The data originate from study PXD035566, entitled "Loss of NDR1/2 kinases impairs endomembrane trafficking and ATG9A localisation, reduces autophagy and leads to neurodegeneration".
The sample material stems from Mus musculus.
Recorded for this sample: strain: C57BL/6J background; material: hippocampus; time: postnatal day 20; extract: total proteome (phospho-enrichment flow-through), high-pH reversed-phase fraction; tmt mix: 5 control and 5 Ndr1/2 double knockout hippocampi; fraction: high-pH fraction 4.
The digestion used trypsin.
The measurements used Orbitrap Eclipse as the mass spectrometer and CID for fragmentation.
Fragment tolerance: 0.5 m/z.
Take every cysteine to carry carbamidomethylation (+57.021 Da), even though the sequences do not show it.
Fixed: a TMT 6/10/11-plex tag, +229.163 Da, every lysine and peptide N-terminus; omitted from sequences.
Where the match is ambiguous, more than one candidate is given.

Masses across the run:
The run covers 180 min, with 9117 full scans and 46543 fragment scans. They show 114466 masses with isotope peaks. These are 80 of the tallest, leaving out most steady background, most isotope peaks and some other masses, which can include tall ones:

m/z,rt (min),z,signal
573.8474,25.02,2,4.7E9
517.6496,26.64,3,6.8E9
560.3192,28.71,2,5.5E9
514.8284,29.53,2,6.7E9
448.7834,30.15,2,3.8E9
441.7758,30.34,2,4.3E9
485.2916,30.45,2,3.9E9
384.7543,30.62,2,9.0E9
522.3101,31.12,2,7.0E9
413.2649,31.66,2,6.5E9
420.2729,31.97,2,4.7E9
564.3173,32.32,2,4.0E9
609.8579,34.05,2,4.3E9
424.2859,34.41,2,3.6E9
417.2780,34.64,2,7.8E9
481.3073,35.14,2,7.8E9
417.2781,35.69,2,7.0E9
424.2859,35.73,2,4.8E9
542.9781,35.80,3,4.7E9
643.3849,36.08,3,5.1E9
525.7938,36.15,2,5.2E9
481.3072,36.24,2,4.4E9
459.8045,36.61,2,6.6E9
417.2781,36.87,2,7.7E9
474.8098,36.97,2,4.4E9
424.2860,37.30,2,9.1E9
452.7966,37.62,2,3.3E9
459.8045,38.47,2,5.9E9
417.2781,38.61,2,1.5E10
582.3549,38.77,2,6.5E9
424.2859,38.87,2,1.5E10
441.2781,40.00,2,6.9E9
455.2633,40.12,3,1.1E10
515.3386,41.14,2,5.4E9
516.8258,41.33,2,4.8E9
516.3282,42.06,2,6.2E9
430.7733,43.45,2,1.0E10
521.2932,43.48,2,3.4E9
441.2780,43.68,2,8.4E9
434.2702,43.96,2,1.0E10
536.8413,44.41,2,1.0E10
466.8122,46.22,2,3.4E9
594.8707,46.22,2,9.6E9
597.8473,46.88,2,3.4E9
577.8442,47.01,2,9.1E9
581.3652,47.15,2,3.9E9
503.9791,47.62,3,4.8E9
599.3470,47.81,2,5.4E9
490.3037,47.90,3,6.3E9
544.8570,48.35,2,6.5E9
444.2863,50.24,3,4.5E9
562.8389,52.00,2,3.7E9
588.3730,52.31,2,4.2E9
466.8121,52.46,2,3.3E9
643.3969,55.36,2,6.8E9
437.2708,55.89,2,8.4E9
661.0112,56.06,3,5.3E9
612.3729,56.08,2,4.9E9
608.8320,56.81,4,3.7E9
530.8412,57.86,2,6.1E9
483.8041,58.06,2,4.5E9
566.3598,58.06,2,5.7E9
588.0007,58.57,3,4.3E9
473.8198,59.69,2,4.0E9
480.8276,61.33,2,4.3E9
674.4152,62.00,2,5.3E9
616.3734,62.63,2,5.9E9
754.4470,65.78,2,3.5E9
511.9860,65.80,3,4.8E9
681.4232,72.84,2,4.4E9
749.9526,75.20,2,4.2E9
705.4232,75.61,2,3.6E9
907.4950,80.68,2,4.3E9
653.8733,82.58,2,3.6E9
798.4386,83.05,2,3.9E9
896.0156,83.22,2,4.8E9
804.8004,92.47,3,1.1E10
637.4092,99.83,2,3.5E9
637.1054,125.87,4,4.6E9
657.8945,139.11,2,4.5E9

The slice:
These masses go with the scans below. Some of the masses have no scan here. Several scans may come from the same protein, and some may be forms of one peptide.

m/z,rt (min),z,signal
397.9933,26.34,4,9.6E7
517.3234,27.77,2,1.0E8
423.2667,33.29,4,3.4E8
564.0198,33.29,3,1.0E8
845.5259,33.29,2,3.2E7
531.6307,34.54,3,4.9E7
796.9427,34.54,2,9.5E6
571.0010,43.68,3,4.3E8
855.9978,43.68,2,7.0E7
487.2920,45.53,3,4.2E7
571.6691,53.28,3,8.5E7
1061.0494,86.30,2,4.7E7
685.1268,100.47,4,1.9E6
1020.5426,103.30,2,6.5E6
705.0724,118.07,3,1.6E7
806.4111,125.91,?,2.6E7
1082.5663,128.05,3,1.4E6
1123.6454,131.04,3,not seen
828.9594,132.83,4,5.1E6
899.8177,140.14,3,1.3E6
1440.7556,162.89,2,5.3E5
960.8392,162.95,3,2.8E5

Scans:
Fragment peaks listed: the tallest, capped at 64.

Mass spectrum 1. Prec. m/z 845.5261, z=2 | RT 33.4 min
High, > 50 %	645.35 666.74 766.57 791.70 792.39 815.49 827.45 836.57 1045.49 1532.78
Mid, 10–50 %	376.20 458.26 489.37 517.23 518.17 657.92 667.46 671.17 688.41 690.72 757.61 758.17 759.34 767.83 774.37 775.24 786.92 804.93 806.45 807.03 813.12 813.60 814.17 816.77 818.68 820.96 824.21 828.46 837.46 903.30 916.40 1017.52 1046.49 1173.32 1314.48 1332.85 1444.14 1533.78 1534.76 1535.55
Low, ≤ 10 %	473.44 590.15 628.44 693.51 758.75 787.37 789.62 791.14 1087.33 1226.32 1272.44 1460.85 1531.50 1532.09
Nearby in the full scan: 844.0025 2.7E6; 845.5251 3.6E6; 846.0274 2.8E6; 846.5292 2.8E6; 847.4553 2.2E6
Fragment annotation: 376.20 [y1], 645.35 [y3], 774.37 [y4], 903.30 [y5], 787.37 [b3], 916.40 [b4], 1045.49 [b5], 657.92 [b7^2], 759.34 [a3], 1017.52 [a5], 836.57 [prec-H2O^2], 1046.49 [b5 M+1]
Likeliest peptide: AKEEELRK (fairly high)

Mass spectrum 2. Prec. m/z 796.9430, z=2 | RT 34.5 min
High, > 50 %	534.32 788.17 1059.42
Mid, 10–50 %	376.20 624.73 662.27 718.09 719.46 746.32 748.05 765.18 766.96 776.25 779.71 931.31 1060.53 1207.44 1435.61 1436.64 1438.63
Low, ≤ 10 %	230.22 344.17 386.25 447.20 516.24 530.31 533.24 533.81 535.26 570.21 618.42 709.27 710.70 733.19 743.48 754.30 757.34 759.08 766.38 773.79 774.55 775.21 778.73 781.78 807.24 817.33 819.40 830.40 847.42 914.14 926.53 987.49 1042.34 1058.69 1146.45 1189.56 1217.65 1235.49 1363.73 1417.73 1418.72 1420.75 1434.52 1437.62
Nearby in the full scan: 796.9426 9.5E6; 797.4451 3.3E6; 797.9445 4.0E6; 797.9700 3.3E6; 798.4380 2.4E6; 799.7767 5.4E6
Fragment annotation: 376.20 [y1], 447.20 [y2], 534.32 [y3], 746.32 [y5], 817.33 [y6], 931.31 [y7], 1207.44 [y9], 386.25 [b1], 533.24 [b2], 662.27 [b3], 776.25 [b4], 847.42 [b5], 1059.42 [b7], 1146.45 [b8], 1217.65 [b9], 830.40 [b5-NH3], 926.53 [b6-H2O], 819.40 [a5], 1042.34 [b7-NH3 or y8-H2O], 788.17 [prec-H2O^2], 535.26 [y3 M+1]
Likeliest peptide: RFENAPDSAK (high)

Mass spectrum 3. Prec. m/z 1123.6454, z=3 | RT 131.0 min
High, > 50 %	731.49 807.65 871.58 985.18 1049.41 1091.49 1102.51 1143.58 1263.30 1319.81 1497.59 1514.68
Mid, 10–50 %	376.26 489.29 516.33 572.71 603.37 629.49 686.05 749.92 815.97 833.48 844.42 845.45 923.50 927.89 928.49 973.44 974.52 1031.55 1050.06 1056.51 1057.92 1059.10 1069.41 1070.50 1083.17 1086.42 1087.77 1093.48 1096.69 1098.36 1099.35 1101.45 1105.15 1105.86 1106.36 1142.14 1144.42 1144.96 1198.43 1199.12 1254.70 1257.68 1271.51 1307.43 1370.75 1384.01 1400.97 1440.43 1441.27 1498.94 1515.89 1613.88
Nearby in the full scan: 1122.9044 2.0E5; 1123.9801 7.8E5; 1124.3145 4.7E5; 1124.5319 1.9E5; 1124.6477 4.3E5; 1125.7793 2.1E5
Fragment annotation: 376.26 [y1], 489.29 [y2], 603.37 [y3], 731.49 [y4], 844.42 [y5], 973.44 [y6], 1143.58 [y8], 1271.51 [y9], 1514.68 [y11], 1056.51 [y16^2], 1031.55 [b5], 516.33 [b5^2], 1257.68 [b7], 629.49 [b7^2], 1370.75 [b8], 686.05 [b8^2], 1498.94 [b9], 749.92 [b9^2], 1613.88 [b10], 807.65 [b10^2], 871.58 [b11^2], 927.89 [b12^2], 985.18 [b13^2], 1049.41 [b14^2], 1142.14 [b16^2], 1198.43 [b17^2], 1263.30 [b18^2], 1319.81 [b19^2], 1384.01 [b20^2], 1441.27 [b21^2], 1497.59 [b22^2], 572.71 [b6^2 or y8^2], 845.45 [y5 M+1], 974.52 [y6 M+1], 1144.42 [y8 M+1]
Likeliest peptide: KSEEVLLLQDQINEQGLEIQNLK (high)

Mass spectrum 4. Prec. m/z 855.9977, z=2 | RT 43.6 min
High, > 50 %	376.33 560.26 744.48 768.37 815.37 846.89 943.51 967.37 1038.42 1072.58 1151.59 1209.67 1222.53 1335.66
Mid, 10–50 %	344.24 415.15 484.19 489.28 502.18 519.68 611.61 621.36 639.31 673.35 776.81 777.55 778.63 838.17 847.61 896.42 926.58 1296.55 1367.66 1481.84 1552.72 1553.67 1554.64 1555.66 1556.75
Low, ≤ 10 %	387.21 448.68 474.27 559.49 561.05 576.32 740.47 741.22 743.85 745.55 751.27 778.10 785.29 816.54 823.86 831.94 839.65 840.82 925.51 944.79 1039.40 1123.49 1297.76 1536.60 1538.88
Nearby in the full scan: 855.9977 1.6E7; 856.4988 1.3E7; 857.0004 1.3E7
Fragment annotation: 376.33 [y1], 489.28 [y2], 560.26 [y3], 673.35 [y4], 744.48 [y5], 815.37 [y6], 943.51 [y7], 1072.58 [y8], 1209.67 [y9], 1296.55 [y10], 1367.66 [y11], 344.24 [b1], 415.15 [b2], 502.18 [b3], 639.31 [b4], 768.37 [b5], 896.42 [b6], 448.68 [b6^2], 967.37 [b7], 1038.42 [b8], 519.68 [b8^2], 1151.59 [b9], 576.32 [b9^2], 1222.53 [b10], 1335.66 [b11], 925.51 [y7-H2O], 926.58 [y7-NH3], 484.19 [b3-H2O], 621.36 [b4-H2O], 751.27 [b5-NH3], 387.21 [a2], 474.27 [a3], 1123.49 [a9], 846.89 [prec-H2O^2], 745.55 [y5 M+1], 816.54 [y6 M+1], 1039.40 [b8 M+1]
Likeliest peptide: NASHEQAAIALK (high)

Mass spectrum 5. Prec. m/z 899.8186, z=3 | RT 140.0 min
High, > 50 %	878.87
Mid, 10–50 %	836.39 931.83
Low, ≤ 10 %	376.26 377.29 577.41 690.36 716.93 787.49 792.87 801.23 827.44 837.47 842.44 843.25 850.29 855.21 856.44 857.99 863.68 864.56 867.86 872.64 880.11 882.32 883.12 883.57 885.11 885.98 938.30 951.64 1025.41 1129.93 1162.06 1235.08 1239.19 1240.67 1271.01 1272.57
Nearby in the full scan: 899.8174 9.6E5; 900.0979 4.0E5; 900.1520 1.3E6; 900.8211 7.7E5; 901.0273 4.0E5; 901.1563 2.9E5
Fragment annotation: 376.26 [y1], 836.39 [y5], 716.93 [y10^2], 931.83 [b14^2], 1162.06 [b18^2], 377.29 [y1 M+1], 837.47 [y5 M+1]
Likeliest peptide: TEM(+15.99)SEVLTEILRVDPTFDK (fairly high)

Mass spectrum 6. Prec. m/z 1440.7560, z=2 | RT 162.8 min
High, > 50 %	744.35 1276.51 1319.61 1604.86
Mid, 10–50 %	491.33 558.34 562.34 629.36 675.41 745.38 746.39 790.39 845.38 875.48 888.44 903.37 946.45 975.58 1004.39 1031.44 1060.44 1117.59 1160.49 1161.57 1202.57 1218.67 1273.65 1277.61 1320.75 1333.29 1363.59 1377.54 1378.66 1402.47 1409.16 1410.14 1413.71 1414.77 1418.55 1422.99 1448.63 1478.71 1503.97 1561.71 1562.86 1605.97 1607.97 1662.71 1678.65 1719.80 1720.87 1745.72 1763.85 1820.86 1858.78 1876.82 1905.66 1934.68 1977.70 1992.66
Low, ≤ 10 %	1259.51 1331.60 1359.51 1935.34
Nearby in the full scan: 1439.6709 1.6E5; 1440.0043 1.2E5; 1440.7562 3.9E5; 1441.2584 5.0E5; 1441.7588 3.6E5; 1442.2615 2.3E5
Fragment annotation: 491.33 [y2], 562.34 [y3], 675.41 [y4], 746.39 [y5], 875.48 [y6], 1004.39 [y7], 1117.59 [y8], 1218.67 [y9], 1319.61 [y10], 1503.97 [y12], 1604.86 [y13], 1719.80 [y14], 1820.86 [y15], 558.34 [b3], 629.36 [b4], 744.35 [b5], 845.38 [b6], 946.45 [b7], 1060.44 [b8], 1161.57 [b9], 1276.51 [b10], 1377.54 [b11], 1448.63 [b12], 1561.71 [b13], 1662.71 [b14], 1763.85 [b15], 1876.82 [b16], 1259.51 [b10-NH3], 1359.51 [b11-H2O], 1745.72 [b15-H2O], 1858.78 [b16-H2O], 745.38 [b5 M+1], 1277.61 [b10 M+1], 1320.75 [y10 M+1], 1378.66 [b11 M+1], 1562.86 [b13 M+1], 1605.97 [y13 M+1], 1720.87 [y14 M+1]
Likeliest peptide: SLQADTTNTDTALTTLEEALADK (high)

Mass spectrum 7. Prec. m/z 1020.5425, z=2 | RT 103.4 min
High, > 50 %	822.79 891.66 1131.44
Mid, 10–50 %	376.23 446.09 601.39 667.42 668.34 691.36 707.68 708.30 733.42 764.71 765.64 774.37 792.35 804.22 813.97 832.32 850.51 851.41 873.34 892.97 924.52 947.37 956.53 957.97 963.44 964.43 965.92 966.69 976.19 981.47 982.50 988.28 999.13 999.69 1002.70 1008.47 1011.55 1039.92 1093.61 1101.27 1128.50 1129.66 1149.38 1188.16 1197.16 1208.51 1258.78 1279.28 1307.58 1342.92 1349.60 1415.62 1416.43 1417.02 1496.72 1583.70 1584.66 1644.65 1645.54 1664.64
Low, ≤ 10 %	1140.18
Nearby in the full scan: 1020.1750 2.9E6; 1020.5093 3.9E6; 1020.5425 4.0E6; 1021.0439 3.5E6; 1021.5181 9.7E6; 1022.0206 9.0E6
Fragment annotation: 376.23 [y1], 733.42 [y5], 832.32 [y6], 947.37 [y7], 1149.38 [y8], 1349.60 [y10], 1496.72 [y11], 1583.70 [y12], 691.36 [b4], 792.35 [b5], 891.66 [b6], 1093.61 [b7], 1208.51 [b8], 1307.58 [b9], 1664.64 [b13], 774.37 [b5-H2O], 873.34 [b6-H2O], 1011.55 [prec-H2O^2], 1584.66 [y12 M+1]
Likeliest peptide: NISFTVW(+15.99)DVGGQDK (fairly high)

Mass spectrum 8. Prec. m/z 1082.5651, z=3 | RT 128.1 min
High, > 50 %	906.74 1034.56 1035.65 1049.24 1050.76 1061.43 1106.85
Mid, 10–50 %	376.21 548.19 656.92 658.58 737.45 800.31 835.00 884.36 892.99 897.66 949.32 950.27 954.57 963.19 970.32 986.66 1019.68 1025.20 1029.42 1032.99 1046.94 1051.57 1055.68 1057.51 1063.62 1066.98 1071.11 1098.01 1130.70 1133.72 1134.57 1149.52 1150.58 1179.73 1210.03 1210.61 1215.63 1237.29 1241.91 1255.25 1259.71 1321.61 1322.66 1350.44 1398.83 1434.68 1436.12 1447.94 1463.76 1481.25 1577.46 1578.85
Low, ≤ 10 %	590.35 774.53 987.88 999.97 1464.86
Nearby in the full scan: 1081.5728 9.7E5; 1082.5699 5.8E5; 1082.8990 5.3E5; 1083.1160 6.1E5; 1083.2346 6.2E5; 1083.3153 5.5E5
Fragment annotation: 376.21 [y1], 590.35 [y3], 737.45 [y4], 1034.56 [y7], 1149.52 [y8], 1321.61 [y10], 1434.68 [y11], 835.00 [y13^2], 999.97 [y16^2], 1057.51 [y18^2], 1133.72 [b10], 1463.76 [b14], 906.74 [b17^2], 963.19 [b18^2], 1049.24 [b20^2], 1106.85 [b21^2], 1255.25 [b24^2], 1436.12 [b27^2], 1035.65 [y7 M+1], 1150.58 [y8 M+1], 1322.66 [y10 M+1], 1464.86 [b14 M+1]
Likeliest peptide: GNSGLGFSIAGGTDNPHIGDDPSIFITK (fairly high)

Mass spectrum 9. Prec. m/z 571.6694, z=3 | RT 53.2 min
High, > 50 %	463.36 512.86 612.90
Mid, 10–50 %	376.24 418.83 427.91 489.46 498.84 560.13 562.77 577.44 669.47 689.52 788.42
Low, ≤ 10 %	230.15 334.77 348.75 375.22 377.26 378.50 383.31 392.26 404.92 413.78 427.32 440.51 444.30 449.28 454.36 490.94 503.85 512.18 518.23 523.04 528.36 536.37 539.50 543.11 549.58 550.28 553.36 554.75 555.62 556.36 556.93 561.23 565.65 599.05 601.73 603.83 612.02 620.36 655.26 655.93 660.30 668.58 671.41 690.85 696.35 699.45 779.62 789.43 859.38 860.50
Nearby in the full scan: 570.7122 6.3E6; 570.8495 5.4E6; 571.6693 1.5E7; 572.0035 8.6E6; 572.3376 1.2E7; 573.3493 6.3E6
Fragment annotation: 376.24 [y1], 489.46 [y2], 560.13 [y3], 689.52 [y4], 788.42 [y5], 859.38 [y6], 696.35 [b4], 348.75 [b4^2], 392.26 [b5^2], 427.91 [b6^2], 463.36 [b7^2], 512.86 [b8^2], 577.44 [b9^2], 612.90 [b10^2], 669.47 [b11^2], 671.41 [y4-H2O], 418.83 [b6-H2O^2], 377.26 [y1 M+1], 561.23 [y3 M+1], 789.43 [y5 M+1], 860.50 [y6 M+1]
Likeliest peptide: EVTHSAAVEALK (high)

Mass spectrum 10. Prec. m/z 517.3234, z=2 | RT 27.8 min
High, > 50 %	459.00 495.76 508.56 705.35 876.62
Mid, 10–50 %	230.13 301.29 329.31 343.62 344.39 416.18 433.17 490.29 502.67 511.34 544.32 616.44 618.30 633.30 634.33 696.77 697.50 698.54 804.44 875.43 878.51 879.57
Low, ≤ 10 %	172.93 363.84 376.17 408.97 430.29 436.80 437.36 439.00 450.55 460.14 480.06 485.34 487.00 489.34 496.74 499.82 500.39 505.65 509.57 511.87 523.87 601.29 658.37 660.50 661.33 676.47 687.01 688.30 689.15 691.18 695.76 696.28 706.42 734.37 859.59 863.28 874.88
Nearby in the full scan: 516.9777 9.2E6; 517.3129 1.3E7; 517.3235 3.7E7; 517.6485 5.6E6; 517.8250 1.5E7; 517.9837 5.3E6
Fragment annotation: none made
Likeliest peptide: no confident match

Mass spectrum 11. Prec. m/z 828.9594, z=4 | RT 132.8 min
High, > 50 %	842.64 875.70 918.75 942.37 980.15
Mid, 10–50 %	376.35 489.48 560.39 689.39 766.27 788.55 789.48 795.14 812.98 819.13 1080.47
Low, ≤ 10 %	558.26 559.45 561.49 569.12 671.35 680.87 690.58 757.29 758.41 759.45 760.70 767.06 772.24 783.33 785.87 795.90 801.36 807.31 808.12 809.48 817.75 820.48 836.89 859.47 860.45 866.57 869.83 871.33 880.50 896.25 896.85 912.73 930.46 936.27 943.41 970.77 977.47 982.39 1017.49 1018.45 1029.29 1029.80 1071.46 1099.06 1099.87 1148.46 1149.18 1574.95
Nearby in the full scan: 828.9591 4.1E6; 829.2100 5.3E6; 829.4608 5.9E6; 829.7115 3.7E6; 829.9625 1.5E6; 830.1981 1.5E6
Relative to scan 9, this peptide measures about 1599.82 Da heavier. Shared peaks include that scan's y1, y2, y3, y4, y5 and y6.
Fragment annotation: 376.35 [y1], 489.48 [y2], 560.39 [y3], 689.39 [y4], 788.55 [y5], 859.47 [y6], 930.46 [y7], 1017.49 [y8], 820.48 [y13^2], 558.26 [b3], 758.41 [b5], 871.33 [b6], 1018.45 [b7], 1574.95 [b12], 1029.80 [b16^2], 1080.47 [b17^2], 795.14 [b19^3], 819.13 [b20^3], 842.64 [b21^3], 875.70 [b22^3], 942.37 [b24^3], 671.35 [y4-H2O], 789.48 [b19-H2O^3 or b19-NH3^3], 912.73 [y7-H2O or b23-H2O^3], 918.75 [b23^3 or y15-H2O^2], 980.15 [b15^2 or b25^3], 561.49 [y3 M+1], 690.58 [y4 M+1], 860.45 [y6 M+1]
Likeliest peptide: VNDSILFVNEVDVREVTHSAAVEALK (high)

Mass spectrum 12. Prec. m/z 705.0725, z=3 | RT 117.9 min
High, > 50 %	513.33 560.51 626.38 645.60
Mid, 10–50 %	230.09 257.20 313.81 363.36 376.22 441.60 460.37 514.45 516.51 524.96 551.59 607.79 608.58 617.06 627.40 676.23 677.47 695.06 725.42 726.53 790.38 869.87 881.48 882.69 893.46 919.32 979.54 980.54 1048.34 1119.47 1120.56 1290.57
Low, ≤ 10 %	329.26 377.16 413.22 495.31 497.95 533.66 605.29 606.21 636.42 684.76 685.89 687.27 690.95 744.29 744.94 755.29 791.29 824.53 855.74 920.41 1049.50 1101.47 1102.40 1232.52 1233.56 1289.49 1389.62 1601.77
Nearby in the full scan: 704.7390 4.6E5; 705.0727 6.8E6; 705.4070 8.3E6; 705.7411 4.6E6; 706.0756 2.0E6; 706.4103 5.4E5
Fragment annotation: 376.22 [y1], 513.33 [y2], 257.20 [y2^2], 626.38 [y3], 313.81 [y3^2], 725.42 [y4], 363.36 [y4^2], 824.53 [y5], 413.22 [y5^2], 881.48 [y6], 893.46 [y14^2], 329.26 [b1], 605.29 [b3], 676.23 [b4], 790.38 [b5], 919.32 [b6], 460.37 [b6^2], 1048.34 [b7], 524.96 [b7^2], 1119.47 [b8], 560.51 [b8^2], 1232.52 [b9], 617.06 [b9^2], 1289.49 [b10], 645.60 [b10^2], 695.06 [b11^2], 744.29 [b12^2], 869.87 [b14^2], 495.31 [y2-H2O], 1101.47 [b8-H2O], 1102.40 [b8-NH3], 607.79 [b9-H2O^2], 636.42 [b10-H2O^2], 377.16 [y1 M+1], 514.45 [y2 M+1], 627.40 [y3 M+1], 726.53 [y4 M+1], 791.29 [b5 M+1], 920.41 [b6 M+1], 1049.50 [b7 M+1], 1120.56 [b8 M+1], 1233.56 [b9 M+1]
Likeliest peptide: VFEANEEALGVVLHK (high)

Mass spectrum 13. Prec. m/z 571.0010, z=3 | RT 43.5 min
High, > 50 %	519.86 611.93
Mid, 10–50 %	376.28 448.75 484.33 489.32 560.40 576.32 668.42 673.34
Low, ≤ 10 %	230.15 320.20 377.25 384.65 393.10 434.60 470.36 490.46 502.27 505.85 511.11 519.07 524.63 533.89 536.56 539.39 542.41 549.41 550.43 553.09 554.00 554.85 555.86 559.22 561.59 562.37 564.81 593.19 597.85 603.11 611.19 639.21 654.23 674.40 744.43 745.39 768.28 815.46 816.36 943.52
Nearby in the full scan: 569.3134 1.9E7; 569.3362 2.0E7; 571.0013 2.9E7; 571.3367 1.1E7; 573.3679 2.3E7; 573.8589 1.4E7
The same neutral mass as scan 4, in a different charge state and at about the same time. The peaks in common include that scan's b9^2, y1, y2, y3, y4, y5, y6 and y7.
Fragment annotation: 376.28 [y1], 489.32 [y2], 560.40 [y3], 673.34 [y4], 744.43 [y5], 815.46 [y6], 943.52 [y7], 639.21 [b4], 768.28 [b5], 384.65 [b5^2], 448.75 [b6^2], 484.33 [b7^2], 519.86 [b8^2], 576.32 [b9^2], 611.93 [b10^2], 668.42 [b11^2], 377.25 [y1 M+1], 490.46 [y2 M+1], 561.59 [y3 M+1], 674.40 [y4 M+1], 745.39 [y5 M+1], 816.36 [y6 M+1]
Likeliest peptide: NASHEQAAIALK (high)

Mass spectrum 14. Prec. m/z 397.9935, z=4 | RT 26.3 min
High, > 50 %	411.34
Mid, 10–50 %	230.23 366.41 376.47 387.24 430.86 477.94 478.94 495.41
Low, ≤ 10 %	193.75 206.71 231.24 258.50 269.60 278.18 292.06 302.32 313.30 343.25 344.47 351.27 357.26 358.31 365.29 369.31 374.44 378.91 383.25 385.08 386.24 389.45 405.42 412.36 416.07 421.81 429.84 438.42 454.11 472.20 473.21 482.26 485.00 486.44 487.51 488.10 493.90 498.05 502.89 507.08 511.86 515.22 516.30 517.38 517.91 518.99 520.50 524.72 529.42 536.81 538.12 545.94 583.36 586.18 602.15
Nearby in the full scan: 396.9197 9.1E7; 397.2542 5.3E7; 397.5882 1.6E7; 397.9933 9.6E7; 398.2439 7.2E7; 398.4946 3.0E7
Fragment annotation: 376.47 [y1], 366.41 [y4^2], 430.86 [y5^2], 495.41 [y6^2], 545.94 [y7^2], 429.84 [b5^2], 493.90 [b6^2]
Likeliest peptide: RITEEQARK (low); RLTEEQARK (very low)

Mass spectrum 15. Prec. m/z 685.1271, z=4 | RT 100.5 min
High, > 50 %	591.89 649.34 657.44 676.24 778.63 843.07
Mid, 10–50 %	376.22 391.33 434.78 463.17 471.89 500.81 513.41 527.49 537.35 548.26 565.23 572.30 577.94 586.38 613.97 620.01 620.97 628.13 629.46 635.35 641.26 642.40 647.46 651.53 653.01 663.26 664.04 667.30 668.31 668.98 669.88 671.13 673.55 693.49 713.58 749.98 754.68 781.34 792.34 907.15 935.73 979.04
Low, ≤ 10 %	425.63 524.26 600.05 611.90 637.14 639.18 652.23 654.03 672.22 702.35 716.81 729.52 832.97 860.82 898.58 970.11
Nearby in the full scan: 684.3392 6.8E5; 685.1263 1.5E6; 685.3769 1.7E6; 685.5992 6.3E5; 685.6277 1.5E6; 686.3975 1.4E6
Fragment annotation: 376.22 [y1], 629.46 [y8^2], 749.98 [y10^2], 778.63 [y11^2], 843.07 [y12^2], 907.15 [y13^2], 935.73 [y14^2], 979.04 [y15^2], 537.35 [b3], 652.23 [b4], 781.34 [b5], 391.33 [b5^2], 434.78 [b6^2], 527.49 [b8^2], 591.89 [b9^2]
Likeliest peptide: LGHDESGQEGLQQELELLRK (high)

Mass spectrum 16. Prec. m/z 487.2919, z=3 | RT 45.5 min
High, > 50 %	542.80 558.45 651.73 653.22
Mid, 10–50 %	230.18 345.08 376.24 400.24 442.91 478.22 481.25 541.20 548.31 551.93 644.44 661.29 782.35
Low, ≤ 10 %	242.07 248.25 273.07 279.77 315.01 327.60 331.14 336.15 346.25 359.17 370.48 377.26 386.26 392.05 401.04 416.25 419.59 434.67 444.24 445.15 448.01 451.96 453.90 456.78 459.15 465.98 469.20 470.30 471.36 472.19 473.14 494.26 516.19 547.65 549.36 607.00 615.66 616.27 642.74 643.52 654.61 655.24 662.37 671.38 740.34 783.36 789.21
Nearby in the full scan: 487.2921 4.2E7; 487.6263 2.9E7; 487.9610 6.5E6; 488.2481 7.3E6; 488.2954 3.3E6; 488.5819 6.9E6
Fragment annotation: 376.24 [y1], 548.31 [y3], 661.29 [y4], 558.45 [y8^2], 345.08 [b1], 671.38 [b4], 400.24 [b5^2], 542.80 [b8^2], 442.91 [y6-H2O^2], 541.20 [b3-NH3], 481.25 [prec-H2O^3], 377.26 [y1 M+1], 549.36 [y3 M+1], 662.37 [y4 M+1]
Likeliest peptide: DGRLQIGDK (high)

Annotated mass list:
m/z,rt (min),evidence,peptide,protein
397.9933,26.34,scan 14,RITEEQARK (I or L uncertain),Dlg4 (or a close relative)
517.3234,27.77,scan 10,not assigned,-
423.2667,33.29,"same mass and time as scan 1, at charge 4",AKEEELRK,Khdrbs3 (or a close relative)
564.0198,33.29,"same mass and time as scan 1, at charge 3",AKEEELRK,Khdrbs3 (or a close relative)
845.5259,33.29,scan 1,AKEEELRK,Khdrbs3 (or a close relative)
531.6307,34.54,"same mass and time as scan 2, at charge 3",RFENAPDSAK,Erc1
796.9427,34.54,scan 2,RFENAPDSAK,Erc1
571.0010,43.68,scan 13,NASHEQAAIALK,Dlg4
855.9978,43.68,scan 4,NASHEQAAIALK,Dlg4
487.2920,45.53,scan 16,DGRLQIGDK,Dlg4
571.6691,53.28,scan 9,EVTHSAAVEALK,Dlg4
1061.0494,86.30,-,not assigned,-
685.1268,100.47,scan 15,LGHDESGQEGLQQELELLRK,Golgb1
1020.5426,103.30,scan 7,NISFTVW(+15.99)DVGGQDK,Arf1 (or a close relative)
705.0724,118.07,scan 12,VFEANEEALGVVLHK,Timm44
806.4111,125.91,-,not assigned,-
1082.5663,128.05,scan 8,GNSGLGFSIAGGTDNPHIGDDPSIFITK,Dlg4
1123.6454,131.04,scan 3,KSEEVLLLQDQINEQGLEIQNLK,Golgb1
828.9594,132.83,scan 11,VNDSILFVNEVDVREVTHSAAVEALK,Dlg4
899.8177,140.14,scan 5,TEM(+15.99)SEVLTEILRVDPTFDK,Timm44
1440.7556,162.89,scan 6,SLQADTTNTDTALTTLEEALADK,Erc1
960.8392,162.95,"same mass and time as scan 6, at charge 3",SLQADTTNTDTALTTLEEALADK,Erc1

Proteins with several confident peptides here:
- Scans 2 and 6: 2 peptides of ELKS/Rab6-interacting/CAST family member 1 (Erc1, Q99MI1). These scans cover residues 367-376 and 603-625 of its 1120 residues.
- Scans 3 and 15: 2 peptides of Golgb1 protein (Golgb1, B2RWW2). These scans cover residues 961-980 and 1324-1346 of its 3238 residues.
- Scans 4, 8, 9, 11, 13, 14 and 16: 6 peptides of Disks large homolog 4 (Dlg4, Q62108). These scans cover residues 71-98, 113-138, 203-211, 369-380 and 664-672 of its 724 residues. 1 of the peptides could also come from a close relative.
- Scans 5 and 12: 2 peptides of Mitochondrial import inner membrane translocase subunit TIM44 (Timm44, O35857). These scans cover residues 223-237 and 294-312 of its 452 residues.